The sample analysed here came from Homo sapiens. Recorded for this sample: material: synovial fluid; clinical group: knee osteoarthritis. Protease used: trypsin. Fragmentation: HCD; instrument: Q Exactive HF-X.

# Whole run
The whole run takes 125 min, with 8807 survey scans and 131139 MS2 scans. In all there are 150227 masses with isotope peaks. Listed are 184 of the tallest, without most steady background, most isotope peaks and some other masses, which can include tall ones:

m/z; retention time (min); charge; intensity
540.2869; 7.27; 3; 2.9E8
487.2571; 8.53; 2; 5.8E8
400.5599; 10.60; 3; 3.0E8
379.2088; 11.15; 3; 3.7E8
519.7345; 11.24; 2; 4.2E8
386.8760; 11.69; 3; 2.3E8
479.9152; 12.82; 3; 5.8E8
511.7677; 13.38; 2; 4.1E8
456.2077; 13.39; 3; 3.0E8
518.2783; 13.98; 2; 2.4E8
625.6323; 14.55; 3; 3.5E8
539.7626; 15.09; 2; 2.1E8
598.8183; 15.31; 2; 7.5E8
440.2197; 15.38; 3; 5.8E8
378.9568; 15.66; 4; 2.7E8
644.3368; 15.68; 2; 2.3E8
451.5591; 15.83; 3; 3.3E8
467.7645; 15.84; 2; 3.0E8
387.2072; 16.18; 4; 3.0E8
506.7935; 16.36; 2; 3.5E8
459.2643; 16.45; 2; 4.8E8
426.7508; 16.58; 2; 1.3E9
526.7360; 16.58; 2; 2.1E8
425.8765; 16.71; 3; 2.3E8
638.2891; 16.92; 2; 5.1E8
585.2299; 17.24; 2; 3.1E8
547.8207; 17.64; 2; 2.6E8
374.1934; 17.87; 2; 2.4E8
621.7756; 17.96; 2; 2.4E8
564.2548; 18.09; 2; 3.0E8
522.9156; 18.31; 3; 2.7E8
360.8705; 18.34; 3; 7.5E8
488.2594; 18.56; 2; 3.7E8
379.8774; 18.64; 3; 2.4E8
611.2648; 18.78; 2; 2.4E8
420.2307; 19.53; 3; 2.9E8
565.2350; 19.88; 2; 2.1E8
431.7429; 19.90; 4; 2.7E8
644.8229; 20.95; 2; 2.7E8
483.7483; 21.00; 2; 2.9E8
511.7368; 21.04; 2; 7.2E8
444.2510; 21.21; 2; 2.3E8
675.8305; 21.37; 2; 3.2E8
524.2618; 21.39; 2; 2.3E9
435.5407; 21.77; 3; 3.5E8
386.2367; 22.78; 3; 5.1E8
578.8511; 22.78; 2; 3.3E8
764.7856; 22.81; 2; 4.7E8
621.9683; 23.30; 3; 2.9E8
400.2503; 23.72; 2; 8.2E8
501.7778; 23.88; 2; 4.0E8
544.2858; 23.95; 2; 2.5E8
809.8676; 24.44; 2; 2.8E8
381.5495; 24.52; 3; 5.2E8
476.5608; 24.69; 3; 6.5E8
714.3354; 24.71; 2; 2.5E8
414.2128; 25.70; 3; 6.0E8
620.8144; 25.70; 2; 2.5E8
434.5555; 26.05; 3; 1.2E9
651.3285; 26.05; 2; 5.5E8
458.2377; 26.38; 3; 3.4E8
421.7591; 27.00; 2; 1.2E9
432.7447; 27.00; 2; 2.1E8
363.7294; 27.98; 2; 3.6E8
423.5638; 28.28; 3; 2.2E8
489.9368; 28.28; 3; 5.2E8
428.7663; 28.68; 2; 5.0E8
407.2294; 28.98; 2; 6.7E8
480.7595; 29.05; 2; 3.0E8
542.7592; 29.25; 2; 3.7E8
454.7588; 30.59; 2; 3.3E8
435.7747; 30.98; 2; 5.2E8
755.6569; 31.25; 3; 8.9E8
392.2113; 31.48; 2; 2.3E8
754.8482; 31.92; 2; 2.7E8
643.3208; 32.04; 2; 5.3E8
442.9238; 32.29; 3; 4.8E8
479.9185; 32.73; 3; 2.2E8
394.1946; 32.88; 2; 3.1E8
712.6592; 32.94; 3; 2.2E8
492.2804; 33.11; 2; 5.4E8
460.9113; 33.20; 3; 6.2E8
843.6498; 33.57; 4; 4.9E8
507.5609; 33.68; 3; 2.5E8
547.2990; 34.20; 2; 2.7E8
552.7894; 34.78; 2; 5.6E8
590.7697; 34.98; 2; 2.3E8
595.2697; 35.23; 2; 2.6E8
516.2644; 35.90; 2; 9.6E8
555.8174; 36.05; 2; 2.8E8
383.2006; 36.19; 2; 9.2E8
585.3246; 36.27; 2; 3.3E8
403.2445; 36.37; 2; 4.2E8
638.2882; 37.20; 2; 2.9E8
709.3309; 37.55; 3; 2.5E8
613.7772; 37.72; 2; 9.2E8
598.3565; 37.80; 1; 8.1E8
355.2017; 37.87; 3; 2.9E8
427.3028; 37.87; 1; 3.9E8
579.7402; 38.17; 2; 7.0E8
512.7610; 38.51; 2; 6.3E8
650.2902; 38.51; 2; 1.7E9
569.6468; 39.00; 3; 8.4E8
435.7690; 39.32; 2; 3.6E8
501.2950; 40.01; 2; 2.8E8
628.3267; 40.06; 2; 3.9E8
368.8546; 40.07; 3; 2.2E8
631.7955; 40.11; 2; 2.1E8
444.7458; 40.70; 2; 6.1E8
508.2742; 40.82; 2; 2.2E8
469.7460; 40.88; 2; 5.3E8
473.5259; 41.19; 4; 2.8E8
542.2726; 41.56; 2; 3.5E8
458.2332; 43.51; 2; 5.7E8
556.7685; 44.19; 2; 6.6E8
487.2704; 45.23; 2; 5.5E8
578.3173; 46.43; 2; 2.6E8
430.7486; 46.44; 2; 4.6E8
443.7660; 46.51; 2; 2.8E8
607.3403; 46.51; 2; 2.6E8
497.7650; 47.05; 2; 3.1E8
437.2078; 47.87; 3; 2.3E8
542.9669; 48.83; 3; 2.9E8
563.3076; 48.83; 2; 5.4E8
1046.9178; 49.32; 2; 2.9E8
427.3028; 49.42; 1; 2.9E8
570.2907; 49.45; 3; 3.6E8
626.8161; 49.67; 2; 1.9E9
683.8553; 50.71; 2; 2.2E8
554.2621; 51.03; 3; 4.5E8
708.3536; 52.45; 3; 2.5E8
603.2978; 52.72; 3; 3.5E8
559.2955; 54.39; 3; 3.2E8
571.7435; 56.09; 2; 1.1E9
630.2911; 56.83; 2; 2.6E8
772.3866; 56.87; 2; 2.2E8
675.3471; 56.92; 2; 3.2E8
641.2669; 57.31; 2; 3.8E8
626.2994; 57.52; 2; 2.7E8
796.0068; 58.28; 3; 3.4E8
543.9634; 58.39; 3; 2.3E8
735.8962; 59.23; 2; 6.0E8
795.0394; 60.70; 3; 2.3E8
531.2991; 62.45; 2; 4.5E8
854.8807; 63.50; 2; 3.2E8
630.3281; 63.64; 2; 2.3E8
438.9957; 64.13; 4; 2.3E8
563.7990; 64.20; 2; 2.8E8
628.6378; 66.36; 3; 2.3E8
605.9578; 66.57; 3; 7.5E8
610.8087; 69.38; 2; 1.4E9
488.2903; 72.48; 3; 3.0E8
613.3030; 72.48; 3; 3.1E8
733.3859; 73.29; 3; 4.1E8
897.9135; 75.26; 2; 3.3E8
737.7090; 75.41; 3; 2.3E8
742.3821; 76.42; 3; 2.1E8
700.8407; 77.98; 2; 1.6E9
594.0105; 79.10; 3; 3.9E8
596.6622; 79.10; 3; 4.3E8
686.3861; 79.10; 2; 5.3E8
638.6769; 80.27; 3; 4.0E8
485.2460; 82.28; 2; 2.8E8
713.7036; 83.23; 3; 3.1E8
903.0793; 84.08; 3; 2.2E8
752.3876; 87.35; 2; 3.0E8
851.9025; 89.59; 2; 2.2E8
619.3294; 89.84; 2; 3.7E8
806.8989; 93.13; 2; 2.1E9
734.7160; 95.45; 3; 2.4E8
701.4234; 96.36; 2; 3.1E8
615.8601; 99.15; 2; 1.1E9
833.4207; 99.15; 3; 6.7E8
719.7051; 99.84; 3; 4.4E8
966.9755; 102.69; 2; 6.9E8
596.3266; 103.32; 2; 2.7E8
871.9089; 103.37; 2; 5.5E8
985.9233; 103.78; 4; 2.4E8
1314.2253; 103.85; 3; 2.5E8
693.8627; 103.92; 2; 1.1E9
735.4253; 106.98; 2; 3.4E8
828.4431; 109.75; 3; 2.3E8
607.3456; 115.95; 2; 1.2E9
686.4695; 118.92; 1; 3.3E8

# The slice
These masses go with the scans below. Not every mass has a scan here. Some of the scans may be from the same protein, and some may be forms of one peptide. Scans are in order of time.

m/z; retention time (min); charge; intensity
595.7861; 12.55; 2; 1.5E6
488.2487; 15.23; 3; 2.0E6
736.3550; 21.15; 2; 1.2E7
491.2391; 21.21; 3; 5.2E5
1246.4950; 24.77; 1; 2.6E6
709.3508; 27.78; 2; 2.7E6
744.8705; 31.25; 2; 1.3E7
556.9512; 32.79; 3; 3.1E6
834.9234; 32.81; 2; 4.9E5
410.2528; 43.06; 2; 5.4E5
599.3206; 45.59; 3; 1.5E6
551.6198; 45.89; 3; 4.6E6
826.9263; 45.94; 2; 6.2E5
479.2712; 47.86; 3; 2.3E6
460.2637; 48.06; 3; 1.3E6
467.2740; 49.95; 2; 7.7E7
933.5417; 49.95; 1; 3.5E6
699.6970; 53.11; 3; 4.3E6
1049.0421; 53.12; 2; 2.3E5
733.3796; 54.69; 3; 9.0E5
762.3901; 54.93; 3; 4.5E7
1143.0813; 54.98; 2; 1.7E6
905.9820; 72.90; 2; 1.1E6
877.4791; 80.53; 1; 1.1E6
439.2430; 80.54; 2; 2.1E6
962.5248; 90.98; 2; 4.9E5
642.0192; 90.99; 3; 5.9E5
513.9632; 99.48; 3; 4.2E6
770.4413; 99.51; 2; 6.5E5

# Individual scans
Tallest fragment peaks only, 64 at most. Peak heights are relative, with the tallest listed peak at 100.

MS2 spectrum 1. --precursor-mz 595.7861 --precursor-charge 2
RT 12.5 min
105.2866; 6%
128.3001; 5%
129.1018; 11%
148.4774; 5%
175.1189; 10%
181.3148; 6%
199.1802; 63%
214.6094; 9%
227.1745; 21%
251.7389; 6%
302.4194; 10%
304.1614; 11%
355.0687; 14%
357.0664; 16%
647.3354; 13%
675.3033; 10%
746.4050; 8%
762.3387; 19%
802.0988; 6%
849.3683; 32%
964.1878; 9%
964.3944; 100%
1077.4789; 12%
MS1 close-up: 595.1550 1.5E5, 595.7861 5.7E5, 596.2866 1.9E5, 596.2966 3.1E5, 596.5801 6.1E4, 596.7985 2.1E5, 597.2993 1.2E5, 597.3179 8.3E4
Best candidate: LLDSSNQEER - almost certain, 99%
Marked peaks:
y1 175.1189
a2 199.1802
b2 227.1745
y2 304.1614
y5 675.3033
y6 762.3387
y7 849.3683
y8 964.3944
y9 1077.4789

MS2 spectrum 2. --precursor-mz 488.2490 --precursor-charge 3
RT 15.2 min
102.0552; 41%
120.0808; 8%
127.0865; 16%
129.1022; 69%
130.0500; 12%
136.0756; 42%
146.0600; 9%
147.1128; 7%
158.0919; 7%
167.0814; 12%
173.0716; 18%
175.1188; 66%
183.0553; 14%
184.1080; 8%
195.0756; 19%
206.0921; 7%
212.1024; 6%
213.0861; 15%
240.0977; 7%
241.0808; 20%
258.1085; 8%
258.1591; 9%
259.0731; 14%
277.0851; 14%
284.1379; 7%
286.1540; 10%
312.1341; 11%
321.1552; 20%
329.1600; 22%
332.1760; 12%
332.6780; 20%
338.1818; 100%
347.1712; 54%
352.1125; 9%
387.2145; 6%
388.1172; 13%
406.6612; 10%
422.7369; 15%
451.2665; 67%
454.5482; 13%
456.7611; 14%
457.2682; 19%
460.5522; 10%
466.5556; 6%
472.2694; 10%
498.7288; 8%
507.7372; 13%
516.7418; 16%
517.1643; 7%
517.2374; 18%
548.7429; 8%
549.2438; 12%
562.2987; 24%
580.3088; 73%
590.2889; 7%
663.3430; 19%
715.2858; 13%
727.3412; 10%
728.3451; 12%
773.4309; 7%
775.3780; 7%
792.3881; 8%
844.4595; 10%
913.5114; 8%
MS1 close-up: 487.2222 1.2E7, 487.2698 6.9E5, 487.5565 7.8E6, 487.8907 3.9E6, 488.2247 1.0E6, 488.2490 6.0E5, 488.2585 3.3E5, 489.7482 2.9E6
Best candidate: GSEM(+15.99)VVAGK(+57.02)LQDR - less likely, 25%; or GSEM(+15.99)VVAGKLQD(+57.02)R - less likely, 15%; or anything else - about even, 60%
Too few site-determining ions to place the modification firmly.
Marked peaks for the first candidate:
E immonium 102.0552
y1-17 158.0919
y1 175.1188
y6^2+ 387.2145
y7^2+ 422.7369
y8^2+ 472.2694
y6 773.4309
y7 844.4595

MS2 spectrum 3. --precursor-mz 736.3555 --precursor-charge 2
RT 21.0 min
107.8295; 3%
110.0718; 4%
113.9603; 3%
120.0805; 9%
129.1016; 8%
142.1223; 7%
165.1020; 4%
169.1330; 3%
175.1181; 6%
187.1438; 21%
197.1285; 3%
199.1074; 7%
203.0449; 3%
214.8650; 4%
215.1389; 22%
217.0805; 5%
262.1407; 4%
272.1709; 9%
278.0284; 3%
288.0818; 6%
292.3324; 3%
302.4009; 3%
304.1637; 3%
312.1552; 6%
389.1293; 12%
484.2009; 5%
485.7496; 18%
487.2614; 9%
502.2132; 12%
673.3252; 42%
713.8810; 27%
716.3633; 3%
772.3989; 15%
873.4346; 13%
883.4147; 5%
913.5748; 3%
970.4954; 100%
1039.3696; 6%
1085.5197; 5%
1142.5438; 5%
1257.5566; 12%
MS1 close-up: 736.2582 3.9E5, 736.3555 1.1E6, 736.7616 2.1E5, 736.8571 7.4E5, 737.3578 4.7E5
Best candidate: LTDGDPTVGETNPR - almost certain, 99%
Marked peaks:
y1 175.1181
a2 187.1438
b2-18 197.1285
int. PT 199.1074
b2 215.1389
int. TD 217.0805
y2 272.1709
int. DGD 288.0818
b3-18 312.1552
int. TDGD 389.1293
b5-18 484.2009
y9^2+ 485.7496
y4 487.2614
b5 502.2132
y6 673.3252
y7 772.3989
y8 873.4346
y9 970.4954
y10 1085.5197
y11 1142.5438
y12 1257.5566

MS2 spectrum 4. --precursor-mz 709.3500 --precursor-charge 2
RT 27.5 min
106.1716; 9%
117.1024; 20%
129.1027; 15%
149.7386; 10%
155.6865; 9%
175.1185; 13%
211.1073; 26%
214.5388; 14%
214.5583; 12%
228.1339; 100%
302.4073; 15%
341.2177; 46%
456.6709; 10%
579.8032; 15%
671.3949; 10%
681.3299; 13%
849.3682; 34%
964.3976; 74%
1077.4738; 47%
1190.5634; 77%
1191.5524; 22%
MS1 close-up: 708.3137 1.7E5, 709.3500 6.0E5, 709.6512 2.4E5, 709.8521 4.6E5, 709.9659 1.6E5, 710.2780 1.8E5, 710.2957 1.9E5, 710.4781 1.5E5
Against scan 1, the neutral mass is about 227.13 Da heavier. Shared peaks include scan 1's y1, y7, y8 and y9.
Best candidate: VQLLDSSNQEER - highly likely, 90%
Marked peaks:
y1 175.1185
b2-17 211.1073
b2 228.1339
b3 341.2177
y7 849.3682
y8 964.3976
y9 1077.4738
y10 1190.5634

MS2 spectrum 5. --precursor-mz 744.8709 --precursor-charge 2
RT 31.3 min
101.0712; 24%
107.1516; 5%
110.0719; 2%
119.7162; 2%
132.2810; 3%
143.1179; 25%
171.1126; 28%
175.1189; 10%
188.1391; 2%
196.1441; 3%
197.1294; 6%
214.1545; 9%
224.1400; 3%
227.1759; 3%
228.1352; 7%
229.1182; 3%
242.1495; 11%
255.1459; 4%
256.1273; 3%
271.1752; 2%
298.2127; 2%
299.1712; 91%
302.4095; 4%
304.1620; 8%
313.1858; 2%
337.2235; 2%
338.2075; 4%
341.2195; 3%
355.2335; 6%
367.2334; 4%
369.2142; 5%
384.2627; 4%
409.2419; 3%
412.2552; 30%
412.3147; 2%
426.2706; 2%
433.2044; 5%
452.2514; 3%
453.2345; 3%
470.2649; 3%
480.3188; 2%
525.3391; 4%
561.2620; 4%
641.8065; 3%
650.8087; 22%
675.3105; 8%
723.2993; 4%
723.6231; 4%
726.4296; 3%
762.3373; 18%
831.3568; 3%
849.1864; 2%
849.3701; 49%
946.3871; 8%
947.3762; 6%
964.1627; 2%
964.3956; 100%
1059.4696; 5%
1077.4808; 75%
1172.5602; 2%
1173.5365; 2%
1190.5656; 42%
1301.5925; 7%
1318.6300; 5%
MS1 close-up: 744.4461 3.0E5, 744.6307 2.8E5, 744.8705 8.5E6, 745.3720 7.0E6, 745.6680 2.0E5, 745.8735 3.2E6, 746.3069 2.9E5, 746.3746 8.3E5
Relative to scan 4, this peptide measures about 71.04 Da heavier. Shared peaks include that scan's y1, y7, y8, y9 and y10. Moved by the same mass: that scan's b2 to 299.1712 (b3 here), b3 to 412.2552 (b4 here).
Best candidate: AVQLLDSSNQEER - almost certain, 99%
Marked peaks:
Q immonium 101.0712
a2 143.1179
b2 171.1126
y1 175.1189
int. QL-28 214.1545
int. LL 227.1759
int. VQ 228.1352
int. LD 229.1182
int. QL 242.1495
a3 271.1752
b3 299.1712
y2 304.1620
int. VQL 341.2195
int. QLL 355.2335
a4 384.2627
b4 412.2552
y3 433.2044
b5 525.3391
y4 561.2620
y11-18^2+ 650.8087
y5 675.3105
y6 762.3373
y7-18 831.3568
y7 849.3701
y8-18 946.3871
y8-17 947.3762
y8 964.3956
y9-18 1059.4696
y9 1077.4808
y10-18 1172.5602
y10-17 1173.5365
y10 1190.5656
y11-17 1301.5925
y11 1318.6300

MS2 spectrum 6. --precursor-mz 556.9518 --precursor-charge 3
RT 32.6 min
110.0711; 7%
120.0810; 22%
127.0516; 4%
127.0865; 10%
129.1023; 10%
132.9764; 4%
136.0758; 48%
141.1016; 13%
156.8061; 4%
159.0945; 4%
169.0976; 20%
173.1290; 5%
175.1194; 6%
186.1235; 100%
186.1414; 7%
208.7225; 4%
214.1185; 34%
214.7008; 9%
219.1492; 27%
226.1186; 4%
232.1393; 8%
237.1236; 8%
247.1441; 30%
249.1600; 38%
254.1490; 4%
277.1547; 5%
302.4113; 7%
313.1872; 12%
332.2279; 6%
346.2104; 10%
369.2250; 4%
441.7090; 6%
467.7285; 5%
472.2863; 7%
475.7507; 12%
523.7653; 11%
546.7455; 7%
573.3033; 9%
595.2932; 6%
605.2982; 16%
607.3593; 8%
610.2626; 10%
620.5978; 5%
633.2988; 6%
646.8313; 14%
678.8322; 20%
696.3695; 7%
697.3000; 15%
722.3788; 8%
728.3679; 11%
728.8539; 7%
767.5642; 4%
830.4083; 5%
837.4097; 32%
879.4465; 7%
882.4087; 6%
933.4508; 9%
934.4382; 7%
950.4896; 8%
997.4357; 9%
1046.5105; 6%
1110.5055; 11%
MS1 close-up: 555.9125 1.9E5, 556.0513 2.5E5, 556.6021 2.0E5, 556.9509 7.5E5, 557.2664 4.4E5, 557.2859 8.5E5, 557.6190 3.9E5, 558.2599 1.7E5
Best candidate: NVVFVIDK(+57.02)SGSM(+15.99)SGR - highly likely, 90%
Marked peaks:
F immonium 120.0810
y1 175.1194
a2 186.1235
b2 214.1185
y2 232.1393
b3 313.1872
int. VVF 346.2104
y8^2+ 441.7090
y11-64^2+ 573.3033
y11^2+ 605.2982
y6 610.2626
y7-64 633.2988
y12-64^2+ 646.8313
y12^2+ 678.8322
y13-64^2+ 696.3695
y7 697.3000
y13^2+ 728.3679
y8 882.4087
y9 997.4357

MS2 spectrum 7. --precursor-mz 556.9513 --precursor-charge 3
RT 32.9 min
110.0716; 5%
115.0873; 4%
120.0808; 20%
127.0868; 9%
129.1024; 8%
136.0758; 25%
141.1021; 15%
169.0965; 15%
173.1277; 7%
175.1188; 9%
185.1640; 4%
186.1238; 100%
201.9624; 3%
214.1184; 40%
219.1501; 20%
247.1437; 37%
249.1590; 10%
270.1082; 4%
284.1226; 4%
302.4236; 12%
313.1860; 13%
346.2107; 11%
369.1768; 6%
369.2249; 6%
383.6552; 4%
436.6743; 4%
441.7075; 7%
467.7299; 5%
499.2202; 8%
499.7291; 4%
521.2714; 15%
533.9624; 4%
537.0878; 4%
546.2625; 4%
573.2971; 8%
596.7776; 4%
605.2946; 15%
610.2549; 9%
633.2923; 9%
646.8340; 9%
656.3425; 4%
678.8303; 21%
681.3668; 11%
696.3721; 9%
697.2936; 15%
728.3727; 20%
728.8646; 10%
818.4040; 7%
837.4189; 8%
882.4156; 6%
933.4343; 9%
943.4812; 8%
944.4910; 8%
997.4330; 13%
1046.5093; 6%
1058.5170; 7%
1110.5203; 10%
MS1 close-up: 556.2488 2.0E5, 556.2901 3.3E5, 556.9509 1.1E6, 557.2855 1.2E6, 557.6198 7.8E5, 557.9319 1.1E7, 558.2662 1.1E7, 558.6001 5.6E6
Same precursor as scan 6 and at about the same time. Shared peaks include that scan's y1, y6, y7, y8, y8^2+, y9, y11^2+ and y12^2+.
Best candidate: NVVFVIDK(+57.02)SGSM(+15.99)SGR - highly likely, 90%
Marked peaks:
F immonium 120.0808
y1 175.1188
a2 186.1238
b2 214.1184
int. VF-28 219.1501
int. VF 247.1437
b3 313.1860
int. VVF 346.2107
y8^2+ 441.7075
y9^2+ 499.2202
y6-64 546.2625
y11-64^2+ 573.2971
y11-17^2+ 596.7776
y11^2+ 605.2946
y6 610.2549
y7-64 633.2923
y12-64^2+ 646.8340
y12^2+ 678.8303
y7 697.2936
y8-64 818.4040
y8 882.4156
y9-64 933.4343
y9 997.4330
y10 1110.5203

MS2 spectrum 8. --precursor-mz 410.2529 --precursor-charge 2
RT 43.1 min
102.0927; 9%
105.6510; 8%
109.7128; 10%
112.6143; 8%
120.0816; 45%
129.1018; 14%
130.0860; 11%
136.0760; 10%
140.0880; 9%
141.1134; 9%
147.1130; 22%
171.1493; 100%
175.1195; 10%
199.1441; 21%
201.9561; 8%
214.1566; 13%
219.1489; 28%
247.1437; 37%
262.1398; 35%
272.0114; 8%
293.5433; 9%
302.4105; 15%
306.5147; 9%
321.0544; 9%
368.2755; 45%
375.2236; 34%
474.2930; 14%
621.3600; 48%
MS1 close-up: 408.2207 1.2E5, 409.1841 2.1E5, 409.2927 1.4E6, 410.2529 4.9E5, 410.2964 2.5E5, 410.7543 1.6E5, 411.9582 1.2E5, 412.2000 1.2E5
Best candidate: VVFVIDK - almost certain, 99%
Marked peaks:
F immonium 120.0816
y1-18 129.1018
y1-17 130.0860
y1 147.1130
a2 171.1493
b2 199.1441
int. VF-28 219.1489
int. VF 247.1437
y2 262.1398
y3 375.2236
y4 474.2930
y5 621.3600

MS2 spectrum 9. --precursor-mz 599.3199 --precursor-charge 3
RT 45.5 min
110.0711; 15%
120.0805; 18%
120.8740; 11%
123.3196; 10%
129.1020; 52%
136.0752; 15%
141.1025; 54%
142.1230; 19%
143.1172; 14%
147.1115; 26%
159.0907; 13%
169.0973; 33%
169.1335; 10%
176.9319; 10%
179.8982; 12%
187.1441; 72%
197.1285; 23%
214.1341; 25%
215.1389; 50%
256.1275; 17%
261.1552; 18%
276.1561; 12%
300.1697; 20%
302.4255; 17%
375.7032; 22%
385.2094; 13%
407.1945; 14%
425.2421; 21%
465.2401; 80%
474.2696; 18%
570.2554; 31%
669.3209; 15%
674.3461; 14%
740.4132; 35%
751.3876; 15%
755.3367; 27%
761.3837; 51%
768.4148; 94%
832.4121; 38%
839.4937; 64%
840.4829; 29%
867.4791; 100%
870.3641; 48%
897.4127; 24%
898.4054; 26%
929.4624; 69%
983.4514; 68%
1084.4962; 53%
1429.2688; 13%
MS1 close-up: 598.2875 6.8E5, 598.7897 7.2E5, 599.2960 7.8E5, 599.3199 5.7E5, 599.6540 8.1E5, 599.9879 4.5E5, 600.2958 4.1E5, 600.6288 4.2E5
Best candidate: QWRPSLVPASAENVNK - almost certain, 99%
Marked peaks:
y1-18 129.1020
y1 147.1115
W immonium 159.0907
int. PAS 256.1275
y2 261.1552
b6-18^2+ 375.7032
b7-18^2+ 425.2421
y9^2+ 465.2401
y4 474.2696
y6 674.3461
b6-17 751.3876
y7 761.3837
b6 768.4148
y8 832.4121
b7 867.4791
y9 929.4624

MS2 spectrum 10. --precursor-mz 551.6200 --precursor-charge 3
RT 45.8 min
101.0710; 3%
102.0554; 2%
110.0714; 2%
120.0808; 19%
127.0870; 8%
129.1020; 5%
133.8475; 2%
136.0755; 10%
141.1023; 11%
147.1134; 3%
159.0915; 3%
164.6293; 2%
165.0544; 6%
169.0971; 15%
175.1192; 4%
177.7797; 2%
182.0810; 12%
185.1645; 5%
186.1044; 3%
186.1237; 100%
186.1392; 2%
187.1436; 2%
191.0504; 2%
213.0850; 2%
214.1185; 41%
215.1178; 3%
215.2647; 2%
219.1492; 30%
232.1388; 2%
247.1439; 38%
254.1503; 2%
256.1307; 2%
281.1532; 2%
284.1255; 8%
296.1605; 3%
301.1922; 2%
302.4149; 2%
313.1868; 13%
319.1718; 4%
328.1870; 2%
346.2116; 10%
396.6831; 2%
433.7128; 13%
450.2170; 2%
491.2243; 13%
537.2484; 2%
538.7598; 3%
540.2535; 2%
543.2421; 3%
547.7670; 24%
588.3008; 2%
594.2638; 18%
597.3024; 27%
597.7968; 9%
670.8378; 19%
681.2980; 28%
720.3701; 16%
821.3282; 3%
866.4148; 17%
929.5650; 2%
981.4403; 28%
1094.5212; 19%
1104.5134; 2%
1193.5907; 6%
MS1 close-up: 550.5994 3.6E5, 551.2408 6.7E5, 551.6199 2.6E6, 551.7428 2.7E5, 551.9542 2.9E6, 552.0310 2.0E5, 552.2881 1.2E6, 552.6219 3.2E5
Compared with scan 7, the neutral mass is about 15.99 Da lighter. Shared peaks include that scan's b2, b3 and y1. Shifted by that mass, divided by the ion's charge: scan 7's y6 to 594.2638, y7 to 681.2980, y8 to 866.4148, y8^2+ to 433.7128, y9 to 981.4403.
Best candidate: NVVFVIDK(+57.02)SGSMSGR - highly likely, 90%
Marked peaks:
F immonium 120.0808
y1 175.1192
a2 186.1237
b2 214.1185
int. VF-28 219.1492
y2 232.1388
int. VF 247.1439
b3-17 296.1605
b3 313.1868
y3 319.1718
int. VID 328.1870
int. VVF 346.2116
y8^2+ 433.7128
y4 450.2170
y9^2+ 491.2243
y5 537.2484
y10-18^2+ 538.7598
y10^2+ 547.7670
y11-18^2+ 588.3008
y6 594.2638
y11^2+ 597.3024
y12^2+ 670.8378
y7 681.2980
y13^2+ 720.3701
y8 866.4148
y9 981.4403
y10 1094.5212
y11 1193.5907

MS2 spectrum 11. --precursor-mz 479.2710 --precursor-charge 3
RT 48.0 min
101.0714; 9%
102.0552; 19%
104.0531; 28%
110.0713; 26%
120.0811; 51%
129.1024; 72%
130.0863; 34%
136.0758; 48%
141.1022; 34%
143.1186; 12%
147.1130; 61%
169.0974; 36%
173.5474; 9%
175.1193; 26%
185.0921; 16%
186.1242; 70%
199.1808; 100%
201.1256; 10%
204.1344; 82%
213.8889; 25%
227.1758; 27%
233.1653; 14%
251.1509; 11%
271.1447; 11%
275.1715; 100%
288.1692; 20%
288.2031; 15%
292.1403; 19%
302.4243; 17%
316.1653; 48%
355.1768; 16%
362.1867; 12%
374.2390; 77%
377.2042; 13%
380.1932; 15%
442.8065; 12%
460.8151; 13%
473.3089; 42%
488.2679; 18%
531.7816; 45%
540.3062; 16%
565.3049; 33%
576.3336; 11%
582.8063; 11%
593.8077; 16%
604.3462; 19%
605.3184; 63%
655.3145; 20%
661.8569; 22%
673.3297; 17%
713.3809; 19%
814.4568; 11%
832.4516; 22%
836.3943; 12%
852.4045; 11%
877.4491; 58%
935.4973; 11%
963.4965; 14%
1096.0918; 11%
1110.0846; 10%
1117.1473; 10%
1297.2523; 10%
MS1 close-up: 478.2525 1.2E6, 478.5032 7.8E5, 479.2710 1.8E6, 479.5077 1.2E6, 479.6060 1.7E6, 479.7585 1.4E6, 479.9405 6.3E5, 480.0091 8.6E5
Best candidate: LLFK(+57.02)GSEMVVAGK - more likely than not, 70%; or anything else - less likely, 30%
Marked peaks:
E immonium 102.0552
M immonium 104.0531
F immonium 120.0811
y1-18 129.1024
y1-17 130.0863
y1 147.1130
y2-18 186.1242
a2 199.1808
y2 204.1344
b2 227.1758
y3 275.1715
b3 374.2390
y5 473.3089
b9^2+ 531.7816
y6 604.3462
y11^2+ 605.3184
y12^2+ 661.8569
b7 832.4516
y9 877.4491
a8 935.4973
b8 963.4965

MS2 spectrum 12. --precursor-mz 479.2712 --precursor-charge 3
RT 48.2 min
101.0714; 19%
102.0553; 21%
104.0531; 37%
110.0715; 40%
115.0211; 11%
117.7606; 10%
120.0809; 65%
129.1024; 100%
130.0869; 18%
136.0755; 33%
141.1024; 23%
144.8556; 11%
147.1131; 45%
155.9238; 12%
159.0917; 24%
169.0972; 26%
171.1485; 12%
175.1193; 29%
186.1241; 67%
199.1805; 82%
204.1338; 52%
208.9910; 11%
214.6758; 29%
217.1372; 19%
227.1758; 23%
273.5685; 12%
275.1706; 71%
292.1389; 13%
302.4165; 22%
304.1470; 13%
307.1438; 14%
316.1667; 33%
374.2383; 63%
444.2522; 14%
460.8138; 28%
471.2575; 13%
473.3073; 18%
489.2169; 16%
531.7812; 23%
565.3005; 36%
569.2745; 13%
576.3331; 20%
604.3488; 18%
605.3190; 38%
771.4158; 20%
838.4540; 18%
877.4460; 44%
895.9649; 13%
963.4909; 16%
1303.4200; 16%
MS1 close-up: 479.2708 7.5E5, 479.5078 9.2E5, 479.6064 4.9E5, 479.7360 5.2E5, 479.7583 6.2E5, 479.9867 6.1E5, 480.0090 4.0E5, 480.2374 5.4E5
Best candidate: LLFK(+57.02)GSEMVVAGK - more likely than not, 70%; or anything else - less likely, 30%
Marked peaks:
E immonium 102.0553
M immonium 104.0531
F immonium 120.0809
y1-18 129.1024
y1-17 130.0869
y1 147.1131
y2-18 186.1241
a2 199.1805
y2 204.1338
b2 227.1758
y3 275.1706
b3 374.2383
y5 473.3073
b9^2+ 531.7812
y6 604.3488
y11^2+ 605.3190
y9 877.4460
b8 963.4909

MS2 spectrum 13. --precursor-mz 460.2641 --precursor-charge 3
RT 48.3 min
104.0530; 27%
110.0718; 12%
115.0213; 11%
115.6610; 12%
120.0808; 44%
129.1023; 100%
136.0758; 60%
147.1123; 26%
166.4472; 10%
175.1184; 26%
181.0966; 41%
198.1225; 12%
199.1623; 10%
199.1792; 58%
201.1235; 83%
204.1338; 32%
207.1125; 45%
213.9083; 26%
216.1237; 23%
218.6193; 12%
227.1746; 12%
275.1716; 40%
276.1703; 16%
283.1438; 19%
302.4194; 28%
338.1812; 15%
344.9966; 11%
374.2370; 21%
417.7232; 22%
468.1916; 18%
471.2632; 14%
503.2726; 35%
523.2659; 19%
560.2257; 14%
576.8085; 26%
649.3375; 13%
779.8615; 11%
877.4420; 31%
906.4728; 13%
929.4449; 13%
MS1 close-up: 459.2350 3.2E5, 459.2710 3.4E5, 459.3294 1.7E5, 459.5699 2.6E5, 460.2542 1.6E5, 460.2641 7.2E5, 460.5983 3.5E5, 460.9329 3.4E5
Best candidate: LLFKGSEMVVAGK - almost certain, 99%
Marked peaks:
M immonium 104.0530
F immonium 120.0808
y1-18 129.1023
y1 147.1123
a2 199.1792
y2 204.1338
b2 227.1746
y3 275.1716
b9^2+ 503.2726
y11^2+ 576.8085
y9 877.4420
b8 906.4728

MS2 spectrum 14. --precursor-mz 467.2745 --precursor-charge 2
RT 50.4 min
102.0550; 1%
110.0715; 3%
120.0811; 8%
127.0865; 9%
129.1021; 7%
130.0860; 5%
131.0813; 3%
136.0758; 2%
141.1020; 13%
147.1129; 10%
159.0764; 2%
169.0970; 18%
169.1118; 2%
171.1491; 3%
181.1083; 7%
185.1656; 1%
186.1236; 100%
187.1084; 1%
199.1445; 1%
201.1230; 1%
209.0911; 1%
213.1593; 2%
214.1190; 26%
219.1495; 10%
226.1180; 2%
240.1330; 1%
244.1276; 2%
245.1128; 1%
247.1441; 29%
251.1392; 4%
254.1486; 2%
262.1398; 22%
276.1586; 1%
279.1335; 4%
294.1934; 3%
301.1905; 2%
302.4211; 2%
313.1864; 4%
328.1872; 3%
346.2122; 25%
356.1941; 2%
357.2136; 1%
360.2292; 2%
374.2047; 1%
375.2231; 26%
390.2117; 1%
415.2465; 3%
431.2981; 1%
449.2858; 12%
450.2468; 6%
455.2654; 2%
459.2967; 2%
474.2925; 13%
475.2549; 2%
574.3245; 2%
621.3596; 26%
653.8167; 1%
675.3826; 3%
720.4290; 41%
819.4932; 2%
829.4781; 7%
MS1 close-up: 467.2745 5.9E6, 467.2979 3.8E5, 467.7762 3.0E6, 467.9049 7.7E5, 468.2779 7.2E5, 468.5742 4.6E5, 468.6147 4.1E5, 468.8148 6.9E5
Against scan 8, the neutral mass is about 114.04 Da heavier. Recurring here: that scan's y1, y2, y3, y4 and y5. Shifted by that mass: scan 8's b2 to 313.1864 (b3 here).
Best candidate: NVVFVIDK - almost certain, 99%
Marked peaks:
F immonium 120.0811
y1-18 129.1021
y1-17 130.0860
y1 147.1129
int. VV-28 171.1491
int. VI-28 185.1656
a2 186.1236
int. VV 199.1445
int. VI 213.1593
b2 214.1190
int. VF-28 219.1495
y2-18 244.1276
y2-17 245.1128
int. VF 247.1441
y2 262.1398
b3 313.1864
int. VID 328.1872
int. VVF 346.2122
y3-18 357.2136
int. FVI 360.2292
y3 375.2231
int. VFVI 459.2967
y4 474.2925
int. FVID 475.2549
y5 621.3596
y6 720.4290
y7 819.4932

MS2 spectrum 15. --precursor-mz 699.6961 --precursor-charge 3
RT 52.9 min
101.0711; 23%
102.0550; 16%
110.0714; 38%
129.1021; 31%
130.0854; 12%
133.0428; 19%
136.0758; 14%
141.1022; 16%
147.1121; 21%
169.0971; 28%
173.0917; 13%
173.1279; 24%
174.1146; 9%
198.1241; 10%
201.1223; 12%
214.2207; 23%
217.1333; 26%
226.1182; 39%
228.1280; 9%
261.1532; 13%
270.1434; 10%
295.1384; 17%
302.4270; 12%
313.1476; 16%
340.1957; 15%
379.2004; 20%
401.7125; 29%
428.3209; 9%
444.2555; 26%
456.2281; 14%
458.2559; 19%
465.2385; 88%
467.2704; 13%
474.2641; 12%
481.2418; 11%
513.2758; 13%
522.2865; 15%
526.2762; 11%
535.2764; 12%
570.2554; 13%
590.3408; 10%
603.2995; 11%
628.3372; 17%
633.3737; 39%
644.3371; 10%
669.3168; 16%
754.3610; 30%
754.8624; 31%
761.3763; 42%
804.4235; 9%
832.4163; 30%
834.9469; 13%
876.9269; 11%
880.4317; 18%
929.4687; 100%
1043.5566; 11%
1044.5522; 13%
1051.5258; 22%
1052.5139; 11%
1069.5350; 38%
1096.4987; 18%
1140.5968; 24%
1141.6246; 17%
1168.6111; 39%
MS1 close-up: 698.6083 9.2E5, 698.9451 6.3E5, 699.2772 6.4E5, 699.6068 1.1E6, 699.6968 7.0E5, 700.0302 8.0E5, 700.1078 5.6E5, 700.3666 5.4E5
Relative to scan 9, this peptide measures about 301.13 Da heavier. Recurring here: that scan's y1, y2, y4, y7, y8, y9 and y9^2+. Shifted by that mass: that scan's b6 to 1069.5350 (b9 here), b7 to 1168.6111 (b10 here).
Best candidate: EATQWRPSLVPASAENVNK - almost certain, 99%
Marked peaks:
Q immonium 101.0711
a1 102.0550
y1-18 129.1021
y1-17 130.0854
int. PA-28 141.1022
y1 147.1121
int. PA 169.0971
a2 173.0917
int. SL-28 173.1279
int. SL 201.1223
y2 261.1532
y9-18^2+ 456.2281
y9^2+ 465.2385
y4 474.2641
b9-18^2+ 526.2762
b9^2+ 535.2764
y5 603.2995
b6-18 754.3610
y7 761.3763
y8 832.4163
y9 929.4687
b9-18 1051.5258
b9-17 1052.5139
b9 1069.5350
y11 1141.6246
b10 1168.6111

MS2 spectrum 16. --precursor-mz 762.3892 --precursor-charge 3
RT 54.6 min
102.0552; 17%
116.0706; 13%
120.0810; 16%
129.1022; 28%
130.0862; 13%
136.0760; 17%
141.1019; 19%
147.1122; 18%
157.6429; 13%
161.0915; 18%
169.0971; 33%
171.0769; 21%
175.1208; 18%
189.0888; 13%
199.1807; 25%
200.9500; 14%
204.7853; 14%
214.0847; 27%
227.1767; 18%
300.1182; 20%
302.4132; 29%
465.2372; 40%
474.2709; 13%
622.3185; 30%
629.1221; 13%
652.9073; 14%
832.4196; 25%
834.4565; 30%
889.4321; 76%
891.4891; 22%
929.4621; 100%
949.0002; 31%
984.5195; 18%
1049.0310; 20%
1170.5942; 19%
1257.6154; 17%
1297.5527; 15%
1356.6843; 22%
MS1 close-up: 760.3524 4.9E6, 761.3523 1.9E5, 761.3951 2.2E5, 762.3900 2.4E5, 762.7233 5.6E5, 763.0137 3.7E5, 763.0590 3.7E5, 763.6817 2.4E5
Compared with scan 15, the neutral mass is about 188.08 Da heavier. Recurring here: scan 15's y1, y4, y8, y9 and y9^2+. Shifted by that mass: that scan's b9 to 1257.6154 (b11 here), b10 to 1356.6843 (b12 here).
Best candidate: STEATQWRPSLVPASAENVNK - highly likely, 90%
Marked peaks:
E immonium 102.0552
y1-18 129.1022
y1-17 130.0862
int. PA-28 141.1019
y1 147.1122
a2 161.0915
int. PA 169.0971
b2-18 171.0769
b2 189.0888
b3-18 300.1182
y9^2+ 465.2372
y4 474.2709
y8 832.4196
y15^2+ 834.4565
y9 929.4621
y17^2+ 949.0002
y18^2+ 984.5195
y19^2+ 1049.0310
b11 1257.6154
b12 1356.6843

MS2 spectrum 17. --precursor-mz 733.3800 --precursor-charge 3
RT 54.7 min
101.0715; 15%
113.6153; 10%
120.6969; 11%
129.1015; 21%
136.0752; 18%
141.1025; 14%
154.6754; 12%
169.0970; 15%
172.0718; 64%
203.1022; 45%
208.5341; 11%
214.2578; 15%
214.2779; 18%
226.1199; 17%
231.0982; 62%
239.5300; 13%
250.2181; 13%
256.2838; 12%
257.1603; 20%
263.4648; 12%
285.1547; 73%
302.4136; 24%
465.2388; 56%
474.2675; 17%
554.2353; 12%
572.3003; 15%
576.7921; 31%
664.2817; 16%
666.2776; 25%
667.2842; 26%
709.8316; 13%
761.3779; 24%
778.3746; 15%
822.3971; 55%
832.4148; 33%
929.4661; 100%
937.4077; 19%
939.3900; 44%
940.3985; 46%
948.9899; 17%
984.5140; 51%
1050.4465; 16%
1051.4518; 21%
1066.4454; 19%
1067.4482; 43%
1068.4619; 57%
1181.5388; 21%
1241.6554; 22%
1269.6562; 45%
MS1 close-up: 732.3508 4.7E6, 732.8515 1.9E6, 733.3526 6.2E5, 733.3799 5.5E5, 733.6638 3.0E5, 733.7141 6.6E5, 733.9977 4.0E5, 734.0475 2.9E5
Against scan 16, the neutral mass is about 87.03 Da lighter. The peaks in common include that scan's y4, y8, y9, y9^2+, y17^2+ and y18^2+. Moved by the same mass: scan 16's b12 to 1269.6562 (b11 here).
Best candidate: TEATQWRPSLVPASAENVNK - highly likely, 90%
Marked peaks:
Q immonium 101.0715
y1-18 129.1015
a2 203.1022
b2 231.0982
y9^2+ 465.2388
y4 474.2675
b10-18^2+ 576.7921
y7 761.3779
y8 832.4148
y9 929.4661
y17^2+ 948.9899
y18^2+ 984.5140
a11 1241.6554
b11 1269.6562

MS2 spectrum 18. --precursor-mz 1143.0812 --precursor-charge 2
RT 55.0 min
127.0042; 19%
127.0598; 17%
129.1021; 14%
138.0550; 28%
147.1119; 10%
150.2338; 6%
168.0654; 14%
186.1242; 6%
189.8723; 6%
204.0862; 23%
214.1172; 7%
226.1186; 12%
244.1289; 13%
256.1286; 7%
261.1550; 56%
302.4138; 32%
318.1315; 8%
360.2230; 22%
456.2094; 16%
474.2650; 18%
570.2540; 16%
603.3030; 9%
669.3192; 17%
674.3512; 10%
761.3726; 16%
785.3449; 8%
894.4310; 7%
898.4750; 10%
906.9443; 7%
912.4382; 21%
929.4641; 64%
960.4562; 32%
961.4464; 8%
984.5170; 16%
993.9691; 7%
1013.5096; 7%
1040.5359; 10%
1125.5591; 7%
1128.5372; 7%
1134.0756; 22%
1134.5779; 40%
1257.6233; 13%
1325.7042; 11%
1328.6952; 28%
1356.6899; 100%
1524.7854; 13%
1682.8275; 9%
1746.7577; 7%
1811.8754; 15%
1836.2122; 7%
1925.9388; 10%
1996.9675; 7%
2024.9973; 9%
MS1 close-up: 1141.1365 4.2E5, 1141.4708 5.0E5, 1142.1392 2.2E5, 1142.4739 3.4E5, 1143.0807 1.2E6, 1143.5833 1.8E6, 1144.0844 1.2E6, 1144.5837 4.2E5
The same neutral mass as scan 16, at another charge and at about the same time. The peaks in common include that scan's b11, b12, y1, y4, y9 and y18^2+.
Best candidate: STEATQWRPSLVPASAENVNK - almost certain, 99%
Marked peaks:
y1-18 129.1021
y1 147.1119
int. NV-28 186.1242
int. NV 214.1172
y2-17 244.1289
int. PAS 256.1286
y2 261.1550
b3 318.1315
y3 360.2230
int. PASAE 456.2094
y4 474.2650
int. PASAEN 570.2540
y5 603.3030
y6 674.3512
y7 761.3726
y16^2+ 898.4750
y9-17 912.4382
y9 929.4641
b8 960.4562
y18^2+ 984.5170
y19-17^2+ 1040.5359
p-18^2+ 1134.0756
p-17^2+ 1134.5779
b11 1257.6233
y13 1325.7042
a12 1328.6952
b12 1356.6899
b14 1524.7854
b16 1682.8275
b17 1811.8754
b18 1925.9388
b19 2024.9973

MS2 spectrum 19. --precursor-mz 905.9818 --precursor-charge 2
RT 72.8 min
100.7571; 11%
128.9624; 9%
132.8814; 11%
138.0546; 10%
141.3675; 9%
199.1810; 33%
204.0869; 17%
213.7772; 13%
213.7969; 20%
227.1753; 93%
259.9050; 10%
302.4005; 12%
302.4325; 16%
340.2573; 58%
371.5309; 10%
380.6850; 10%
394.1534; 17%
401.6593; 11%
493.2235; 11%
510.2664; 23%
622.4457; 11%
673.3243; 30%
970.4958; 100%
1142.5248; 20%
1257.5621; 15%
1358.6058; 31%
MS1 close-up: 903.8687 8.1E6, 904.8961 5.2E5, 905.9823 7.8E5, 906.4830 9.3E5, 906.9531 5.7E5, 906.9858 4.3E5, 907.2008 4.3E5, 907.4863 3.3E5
Against scan 3, this peptide measures about 339.25 Da heavier. Shared peaks include that scan's y6, y9, y11 and y12.
Best candidate: IILLTDGDPTVGETNPR - highly likely, 90%
Marked peaks:
a2 199.1810
b2 227.1753
b3 340.2573
y6 673.3243
y9 970.4958
y11 1142.5248
y12 1257.5621
y13 1358.6058

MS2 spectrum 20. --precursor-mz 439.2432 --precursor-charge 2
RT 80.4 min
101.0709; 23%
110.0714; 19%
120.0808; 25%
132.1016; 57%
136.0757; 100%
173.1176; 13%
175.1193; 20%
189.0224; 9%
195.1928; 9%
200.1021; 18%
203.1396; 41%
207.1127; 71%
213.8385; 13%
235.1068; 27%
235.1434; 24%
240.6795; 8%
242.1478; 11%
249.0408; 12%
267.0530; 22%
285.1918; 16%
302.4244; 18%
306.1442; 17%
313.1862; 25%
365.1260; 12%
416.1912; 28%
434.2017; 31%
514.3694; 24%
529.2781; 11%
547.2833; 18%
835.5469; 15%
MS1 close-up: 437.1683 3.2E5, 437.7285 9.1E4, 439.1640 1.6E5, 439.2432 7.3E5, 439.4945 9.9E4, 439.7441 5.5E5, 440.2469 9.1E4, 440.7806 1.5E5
Best candidate: SFAAGIQAL - almost certain, 99%
Marked peaks:
Q immonium 101.0709
F immonium 120.0808
y1 132.1016
int. QA 200.1021
y2 203.1396
a2 207.1127
b2 235.1068
int. IQ 242.1478
b3 306.1442
y3-18 313.1862
b5-18 416.1912
b5 434.2017
b6-18 529.2781
b6 547.2833

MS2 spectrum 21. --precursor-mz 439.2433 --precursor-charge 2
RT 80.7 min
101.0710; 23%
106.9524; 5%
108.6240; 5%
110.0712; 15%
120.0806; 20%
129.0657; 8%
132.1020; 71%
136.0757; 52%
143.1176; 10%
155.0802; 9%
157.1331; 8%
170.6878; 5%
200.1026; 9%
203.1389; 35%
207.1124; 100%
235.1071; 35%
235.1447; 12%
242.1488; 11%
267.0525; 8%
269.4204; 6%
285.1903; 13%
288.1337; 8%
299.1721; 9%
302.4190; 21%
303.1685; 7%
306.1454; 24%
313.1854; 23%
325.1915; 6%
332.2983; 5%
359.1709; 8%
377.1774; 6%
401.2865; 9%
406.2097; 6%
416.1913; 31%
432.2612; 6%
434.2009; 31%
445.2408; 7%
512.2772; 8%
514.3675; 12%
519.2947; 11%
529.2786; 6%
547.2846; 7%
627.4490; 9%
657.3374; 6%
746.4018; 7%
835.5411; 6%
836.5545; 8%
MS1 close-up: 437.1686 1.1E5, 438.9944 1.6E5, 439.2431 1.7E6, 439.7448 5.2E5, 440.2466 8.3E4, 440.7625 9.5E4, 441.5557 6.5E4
The same precursor as scan 20 and at about the same time. The peaks in common include scan 20's b2, b3, b5, b6, y1 and y2.
Best candidate: SFAAGIQAL - almost certain, 99%
Marked peaks:
Q immonium 101.0710
F immonium 120.0806
int. AG 129.0657
y1 132.1020
int. QA 200.1026
y2 203.1389
a2 207.1124
b2 235.1071
int. IQ 242.1488
b3-18 288.1337
int. GIQ 299.1721
b3 306.1454
y3-18 313.1854
b4-18 359.1709
b4 377.1774
a5 406.2097
b5-18 416.1913
b5 434.2009
a6 519.2947
b6-18 529.2786
b6 547.2846
b7-18 657.3374

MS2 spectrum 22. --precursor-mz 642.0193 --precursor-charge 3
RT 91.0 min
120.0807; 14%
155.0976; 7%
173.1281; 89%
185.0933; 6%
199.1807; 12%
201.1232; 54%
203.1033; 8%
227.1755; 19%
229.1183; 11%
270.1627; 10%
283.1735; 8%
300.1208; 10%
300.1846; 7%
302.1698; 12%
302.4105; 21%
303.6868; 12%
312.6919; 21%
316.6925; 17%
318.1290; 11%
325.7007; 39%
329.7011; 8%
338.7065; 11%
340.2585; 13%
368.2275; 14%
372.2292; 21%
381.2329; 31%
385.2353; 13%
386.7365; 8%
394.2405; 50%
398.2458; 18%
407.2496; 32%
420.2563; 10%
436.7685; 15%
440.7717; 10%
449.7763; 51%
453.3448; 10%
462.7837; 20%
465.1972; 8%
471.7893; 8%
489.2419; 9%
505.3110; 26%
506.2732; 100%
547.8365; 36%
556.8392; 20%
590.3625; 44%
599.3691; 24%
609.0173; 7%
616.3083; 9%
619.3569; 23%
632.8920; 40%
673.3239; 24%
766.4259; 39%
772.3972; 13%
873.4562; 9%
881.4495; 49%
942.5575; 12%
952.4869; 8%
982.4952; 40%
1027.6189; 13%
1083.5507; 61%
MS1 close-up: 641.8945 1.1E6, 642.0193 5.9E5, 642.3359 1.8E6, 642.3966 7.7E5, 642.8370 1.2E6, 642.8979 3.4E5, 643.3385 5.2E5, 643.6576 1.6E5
Compared with scan 19, the neutral mass is about 113.09 Da heavier. Shared peaks include scan 19's b2, b3 and y6.
Best candidate: LIILLTDGDPTVGETNPR - highly likely, 90%
Marked peaks:
a2 199.1807
b2 227.1755
b3 340.2585
b4 453.3448
y5 616.3083
y6 673.3239
y7 772.3972
y8 873.4562
y9-18 952.4869

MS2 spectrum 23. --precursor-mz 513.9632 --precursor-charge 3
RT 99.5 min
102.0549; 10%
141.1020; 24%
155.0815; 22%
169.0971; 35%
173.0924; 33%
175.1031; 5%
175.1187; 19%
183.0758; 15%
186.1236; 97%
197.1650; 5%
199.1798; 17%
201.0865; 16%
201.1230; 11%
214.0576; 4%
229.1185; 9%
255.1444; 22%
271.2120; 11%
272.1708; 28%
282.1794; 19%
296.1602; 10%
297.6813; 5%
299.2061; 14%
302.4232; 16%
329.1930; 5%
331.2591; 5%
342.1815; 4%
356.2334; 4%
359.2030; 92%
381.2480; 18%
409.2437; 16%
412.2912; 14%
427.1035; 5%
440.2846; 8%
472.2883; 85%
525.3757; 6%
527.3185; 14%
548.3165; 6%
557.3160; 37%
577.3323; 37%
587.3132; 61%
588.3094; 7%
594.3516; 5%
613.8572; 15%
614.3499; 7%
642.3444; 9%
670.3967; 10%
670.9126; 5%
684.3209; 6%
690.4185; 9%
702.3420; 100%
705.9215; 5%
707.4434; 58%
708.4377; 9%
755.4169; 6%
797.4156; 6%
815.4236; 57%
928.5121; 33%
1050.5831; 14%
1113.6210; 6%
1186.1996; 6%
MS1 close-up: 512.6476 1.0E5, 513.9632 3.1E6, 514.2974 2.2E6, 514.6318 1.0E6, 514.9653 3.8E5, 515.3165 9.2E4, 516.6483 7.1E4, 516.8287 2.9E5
Best candidate: EALIK(+57.02)ILDDLSPR - highly likely, 90%
Marked peaks:
a1 102.0549
a2 173.0924
y1 175.1187
b2-18 183.0758
b2 201.0865
int. LS 201.1230
int. LD 229.1185
y2-17 255.1444
int. IK(+57.02)-28 271.2120
y2 272.1708
b3-18 296.1602
b5-18^2+ 297.6813
int. IK(+57.02) 299.2061
y3 359.2030
b4-18 409.2437
int. LIK(+57.02) 412.2912
y4 472.2883
int. LIK(+57.02)I 525.3757
int. K(+57.02)ILD 527.3185
y9^2+ 557.3160
y5 587.3132
y10^2+ 613.8572
y11^2+ 670.3967
y6 702.3420
y12^2+ 705.9215
b6-18 707.4434
y7-18 797.4156
y7 815.4236
y8 928.5121
b9-18 1050.5831
y9 1113.6210

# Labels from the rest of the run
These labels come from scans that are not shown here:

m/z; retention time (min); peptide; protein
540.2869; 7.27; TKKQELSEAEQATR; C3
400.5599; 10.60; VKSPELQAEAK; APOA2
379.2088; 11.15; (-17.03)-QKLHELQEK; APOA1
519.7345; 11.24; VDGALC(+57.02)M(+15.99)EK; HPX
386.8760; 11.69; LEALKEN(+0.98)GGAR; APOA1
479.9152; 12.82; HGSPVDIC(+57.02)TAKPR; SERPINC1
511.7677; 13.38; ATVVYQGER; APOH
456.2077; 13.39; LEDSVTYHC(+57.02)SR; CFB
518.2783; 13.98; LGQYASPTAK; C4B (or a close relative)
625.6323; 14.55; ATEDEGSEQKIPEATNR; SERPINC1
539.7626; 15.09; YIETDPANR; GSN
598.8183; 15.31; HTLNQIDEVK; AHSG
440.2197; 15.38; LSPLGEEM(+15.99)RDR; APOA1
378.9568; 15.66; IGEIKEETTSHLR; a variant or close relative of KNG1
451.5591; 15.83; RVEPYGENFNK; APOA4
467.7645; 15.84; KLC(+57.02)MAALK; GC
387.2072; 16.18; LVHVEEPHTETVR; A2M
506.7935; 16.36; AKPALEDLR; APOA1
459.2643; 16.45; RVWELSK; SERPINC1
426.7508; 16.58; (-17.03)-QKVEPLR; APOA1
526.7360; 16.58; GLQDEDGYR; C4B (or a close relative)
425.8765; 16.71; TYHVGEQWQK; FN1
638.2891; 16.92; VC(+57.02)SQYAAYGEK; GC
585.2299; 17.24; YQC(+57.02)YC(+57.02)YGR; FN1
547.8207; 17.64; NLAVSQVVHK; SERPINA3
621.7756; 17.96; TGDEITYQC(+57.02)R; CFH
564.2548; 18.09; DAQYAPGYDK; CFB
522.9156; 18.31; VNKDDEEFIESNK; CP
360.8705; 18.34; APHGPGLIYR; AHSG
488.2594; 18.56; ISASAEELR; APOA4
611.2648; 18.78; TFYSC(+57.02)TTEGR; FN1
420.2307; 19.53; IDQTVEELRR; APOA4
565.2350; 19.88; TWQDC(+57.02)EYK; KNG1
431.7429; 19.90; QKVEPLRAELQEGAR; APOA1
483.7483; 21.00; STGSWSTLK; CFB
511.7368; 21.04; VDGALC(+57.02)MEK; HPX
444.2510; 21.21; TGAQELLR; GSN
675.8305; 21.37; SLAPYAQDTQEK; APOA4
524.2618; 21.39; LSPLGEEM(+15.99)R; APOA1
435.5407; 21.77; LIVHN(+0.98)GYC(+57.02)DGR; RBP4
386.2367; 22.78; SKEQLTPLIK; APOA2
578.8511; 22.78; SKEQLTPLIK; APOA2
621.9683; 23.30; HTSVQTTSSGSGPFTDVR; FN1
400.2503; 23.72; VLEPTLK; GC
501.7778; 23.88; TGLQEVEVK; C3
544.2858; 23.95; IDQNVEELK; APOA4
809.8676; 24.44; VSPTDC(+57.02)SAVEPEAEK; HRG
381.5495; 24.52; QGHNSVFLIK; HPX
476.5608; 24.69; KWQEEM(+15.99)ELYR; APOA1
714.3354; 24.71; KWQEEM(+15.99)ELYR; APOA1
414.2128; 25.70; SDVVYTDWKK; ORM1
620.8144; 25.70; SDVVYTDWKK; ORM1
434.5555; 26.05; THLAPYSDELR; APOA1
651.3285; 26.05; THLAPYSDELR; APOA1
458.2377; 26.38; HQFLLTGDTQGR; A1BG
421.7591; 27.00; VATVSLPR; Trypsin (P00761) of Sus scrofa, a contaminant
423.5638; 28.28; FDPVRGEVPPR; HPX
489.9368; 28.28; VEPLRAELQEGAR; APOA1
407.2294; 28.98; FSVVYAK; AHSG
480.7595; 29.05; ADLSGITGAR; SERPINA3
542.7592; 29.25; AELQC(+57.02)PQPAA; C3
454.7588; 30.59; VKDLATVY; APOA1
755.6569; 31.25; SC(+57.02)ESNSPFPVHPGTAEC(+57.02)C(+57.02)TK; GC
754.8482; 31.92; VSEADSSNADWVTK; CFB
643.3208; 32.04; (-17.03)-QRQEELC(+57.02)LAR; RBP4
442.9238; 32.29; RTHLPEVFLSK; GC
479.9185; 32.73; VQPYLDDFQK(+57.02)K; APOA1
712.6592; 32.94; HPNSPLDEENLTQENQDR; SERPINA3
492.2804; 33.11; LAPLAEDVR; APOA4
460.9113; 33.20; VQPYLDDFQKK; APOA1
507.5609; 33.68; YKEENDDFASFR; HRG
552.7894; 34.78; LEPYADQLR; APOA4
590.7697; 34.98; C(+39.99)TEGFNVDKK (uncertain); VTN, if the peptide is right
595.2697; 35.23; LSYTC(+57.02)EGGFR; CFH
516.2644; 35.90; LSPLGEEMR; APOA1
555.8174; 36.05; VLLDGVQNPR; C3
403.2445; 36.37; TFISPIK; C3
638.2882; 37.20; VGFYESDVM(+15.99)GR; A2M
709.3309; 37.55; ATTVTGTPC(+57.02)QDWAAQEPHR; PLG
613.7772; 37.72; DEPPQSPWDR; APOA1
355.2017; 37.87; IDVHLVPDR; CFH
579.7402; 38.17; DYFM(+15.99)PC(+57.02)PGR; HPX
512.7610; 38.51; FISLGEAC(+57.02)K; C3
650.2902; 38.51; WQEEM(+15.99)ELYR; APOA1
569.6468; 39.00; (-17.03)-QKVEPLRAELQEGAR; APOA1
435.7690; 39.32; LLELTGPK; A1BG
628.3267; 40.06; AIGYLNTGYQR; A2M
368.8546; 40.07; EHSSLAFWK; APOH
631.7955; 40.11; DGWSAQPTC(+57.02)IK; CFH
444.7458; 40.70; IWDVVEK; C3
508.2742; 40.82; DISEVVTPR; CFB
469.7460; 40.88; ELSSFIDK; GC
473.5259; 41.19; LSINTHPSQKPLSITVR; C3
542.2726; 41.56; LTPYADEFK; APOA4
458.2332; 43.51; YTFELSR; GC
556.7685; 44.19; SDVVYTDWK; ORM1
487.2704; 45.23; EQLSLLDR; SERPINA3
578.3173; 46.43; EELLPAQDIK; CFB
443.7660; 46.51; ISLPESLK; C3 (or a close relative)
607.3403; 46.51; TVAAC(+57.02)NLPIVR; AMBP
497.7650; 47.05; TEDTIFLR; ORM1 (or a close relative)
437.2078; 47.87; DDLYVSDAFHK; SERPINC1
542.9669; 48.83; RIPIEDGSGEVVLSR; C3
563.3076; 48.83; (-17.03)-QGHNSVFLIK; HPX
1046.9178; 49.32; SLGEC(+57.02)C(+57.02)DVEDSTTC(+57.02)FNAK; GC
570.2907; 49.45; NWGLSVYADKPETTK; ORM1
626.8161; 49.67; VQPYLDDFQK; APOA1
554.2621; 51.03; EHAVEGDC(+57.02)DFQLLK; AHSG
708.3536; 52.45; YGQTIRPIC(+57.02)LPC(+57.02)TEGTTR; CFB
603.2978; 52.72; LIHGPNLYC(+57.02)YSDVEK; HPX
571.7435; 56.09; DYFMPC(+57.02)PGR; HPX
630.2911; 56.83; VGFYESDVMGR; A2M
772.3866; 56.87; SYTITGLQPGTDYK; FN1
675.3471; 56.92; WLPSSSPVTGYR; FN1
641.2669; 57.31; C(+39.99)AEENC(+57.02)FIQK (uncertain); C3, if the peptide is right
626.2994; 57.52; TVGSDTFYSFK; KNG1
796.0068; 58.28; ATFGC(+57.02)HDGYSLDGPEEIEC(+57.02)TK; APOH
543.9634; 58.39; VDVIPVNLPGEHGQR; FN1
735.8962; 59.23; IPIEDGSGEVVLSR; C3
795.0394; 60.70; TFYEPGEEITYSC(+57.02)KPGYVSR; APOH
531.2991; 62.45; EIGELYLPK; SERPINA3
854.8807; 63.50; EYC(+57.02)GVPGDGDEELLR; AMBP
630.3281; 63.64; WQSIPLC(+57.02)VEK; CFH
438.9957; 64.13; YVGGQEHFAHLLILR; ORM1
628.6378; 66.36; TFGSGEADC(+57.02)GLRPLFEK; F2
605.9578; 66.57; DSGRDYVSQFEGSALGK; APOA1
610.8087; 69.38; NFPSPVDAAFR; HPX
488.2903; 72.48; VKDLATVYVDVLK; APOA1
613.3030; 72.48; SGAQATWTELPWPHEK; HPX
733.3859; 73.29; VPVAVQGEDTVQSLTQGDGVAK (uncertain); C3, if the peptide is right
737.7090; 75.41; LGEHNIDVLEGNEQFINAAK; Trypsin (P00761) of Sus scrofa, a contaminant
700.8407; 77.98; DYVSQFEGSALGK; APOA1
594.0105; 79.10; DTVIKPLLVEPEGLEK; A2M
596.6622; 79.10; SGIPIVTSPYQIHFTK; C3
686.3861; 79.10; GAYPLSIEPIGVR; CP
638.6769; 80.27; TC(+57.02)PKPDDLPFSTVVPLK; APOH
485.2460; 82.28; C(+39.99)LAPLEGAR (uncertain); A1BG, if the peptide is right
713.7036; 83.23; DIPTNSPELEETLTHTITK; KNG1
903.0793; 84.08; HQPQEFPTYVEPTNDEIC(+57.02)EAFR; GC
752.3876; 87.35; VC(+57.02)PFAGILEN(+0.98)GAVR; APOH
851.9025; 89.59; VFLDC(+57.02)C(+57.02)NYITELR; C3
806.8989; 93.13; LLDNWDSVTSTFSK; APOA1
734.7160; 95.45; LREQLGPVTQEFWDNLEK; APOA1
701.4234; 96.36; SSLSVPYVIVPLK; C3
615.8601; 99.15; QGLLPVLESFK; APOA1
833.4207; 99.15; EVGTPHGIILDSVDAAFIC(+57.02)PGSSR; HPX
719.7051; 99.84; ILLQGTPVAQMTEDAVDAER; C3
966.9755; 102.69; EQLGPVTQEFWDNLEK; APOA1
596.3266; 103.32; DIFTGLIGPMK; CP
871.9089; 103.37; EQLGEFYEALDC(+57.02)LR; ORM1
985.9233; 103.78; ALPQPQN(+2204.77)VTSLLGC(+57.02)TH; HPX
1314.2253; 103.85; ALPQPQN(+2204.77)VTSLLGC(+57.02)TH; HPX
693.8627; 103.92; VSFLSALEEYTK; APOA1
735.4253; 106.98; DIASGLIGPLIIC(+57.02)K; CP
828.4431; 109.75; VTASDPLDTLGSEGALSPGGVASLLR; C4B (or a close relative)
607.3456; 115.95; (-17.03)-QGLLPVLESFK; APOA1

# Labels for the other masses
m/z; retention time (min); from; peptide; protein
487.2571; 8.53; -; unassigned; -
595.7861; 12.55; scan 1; LLDSSNQEER; ITIH4
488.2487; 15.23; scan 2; GSEM(+15.99)VVAGK(+57.02)LQDR (only a guess); ITIH4, if the peptide is right
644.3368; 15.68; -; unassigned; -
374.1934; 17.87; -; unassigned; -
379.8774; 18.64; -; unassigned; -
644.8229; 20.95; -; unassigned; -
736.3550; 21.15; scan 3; LTDGDPTVGETNPR; ITIH4
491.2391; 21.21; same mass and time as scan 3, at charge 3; LTDGDPTVGETNPR; ITIH4
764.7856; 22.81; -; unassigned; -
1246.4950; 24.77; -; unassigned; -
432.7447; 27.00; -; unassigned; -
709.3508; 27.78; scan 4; VQLLDSSNQEER; ITIH4
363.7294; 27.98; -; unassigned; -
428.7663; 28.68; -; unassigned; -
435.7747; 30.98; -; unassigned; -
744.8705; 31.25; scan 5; AVQLLDSSNQEER; ITIH4
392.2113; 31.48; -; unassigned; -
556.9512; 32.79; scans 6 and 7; NVVFVIDK(+57.02)SGSM(+15.99)SGR; ITIH4
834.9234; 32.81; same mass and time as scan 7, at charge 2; NVVFVIDK(+57.02)SGSM(+15.99)SGR; ITIH4
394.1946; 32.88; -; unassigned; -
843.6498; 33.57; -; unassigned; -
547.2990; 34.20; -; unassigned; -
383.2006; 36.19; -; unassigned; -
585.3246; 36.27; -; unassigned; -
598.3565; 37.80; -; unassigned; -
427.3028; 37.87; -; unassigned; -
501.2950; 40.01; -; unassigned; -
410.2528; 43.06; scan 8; VVFVIDK; ITIH4
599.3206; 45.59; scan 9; QWRPSLVPASAENVNK; ITIH4
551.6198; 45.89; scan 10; NVVFVIDK(+57.02)SGSMSGR; ITIH4
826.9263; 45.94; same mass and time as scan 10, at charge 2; NVVFVIDK(+57.02)SGSMSGR; ITIH4
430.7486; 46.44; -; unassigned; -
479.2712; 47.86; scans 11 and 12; LLFK(+57.02)GSEMVVAGK (uncertain); ITIH4, if the peptide is right
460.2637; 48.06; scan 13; LLFKGSEMVVAGK; ITIH4
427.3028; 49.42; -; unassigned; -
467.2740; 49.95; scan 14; NVVFVIDK; ITIH4
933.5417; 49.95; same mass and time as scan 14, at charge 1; NVVFVIDK; ITIH4
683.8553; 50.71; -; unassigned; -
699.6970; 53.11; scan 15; EATQWRPSLVPASAENVNK; ITIH4
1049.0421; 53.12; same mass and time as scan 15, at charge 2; EATQWRPSLVPASAENVNK; ITIH4
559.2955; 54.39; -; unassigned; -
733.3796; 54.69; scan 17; TEATQWRPSLVPASAENVNK; ITIH4
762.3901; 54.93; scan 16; STEATQWRPSLVPASAENVNK; ITIH4
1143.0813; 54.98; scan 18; STEATQWRPSLVPASAENVNK; ITIH4
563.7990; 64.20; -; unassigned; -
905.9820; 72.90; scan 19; IILLTDGDPTVGETNPR; ITIH4
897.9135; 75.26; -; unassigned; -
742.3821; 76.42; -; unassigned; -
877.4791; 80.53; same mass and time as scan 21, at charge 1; SFAAGIQAL; ITIH4
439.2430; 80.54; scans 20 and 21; SFAAGIQAL; ITIH4
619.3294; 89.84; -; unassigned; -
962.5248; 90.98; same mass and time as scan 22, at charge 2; LIILLTDGDPTVGETNPR; ITIH4
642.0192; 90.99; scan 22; LIILLTDGDPTVGETNPR; ITIH4
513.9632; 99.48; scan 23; EALIK(+57.02)ILDDLSPR; ITIH4
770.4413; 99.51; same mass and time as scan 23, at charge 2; EALIK(+57.02)ILDDLSPR; ITIH4
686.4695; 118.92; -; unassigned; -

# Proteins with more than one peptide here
- Scans 1, 3, 4, 5, 6, 7, 8, 9, 10, 13, 14, 15, 16, 17, 18, 19, 20, 21, 22 and 23: 16 peptides of Inter-alpha-trypsin inhibitor heavy chain H4 (ITIH4, Q14624). These scans cover residues 274-288, 295-307, 316-336, 339-347, 359-371, 379-396 and 484-496 of its 930 residues. Scans 2, 11 and 12 may belong here too.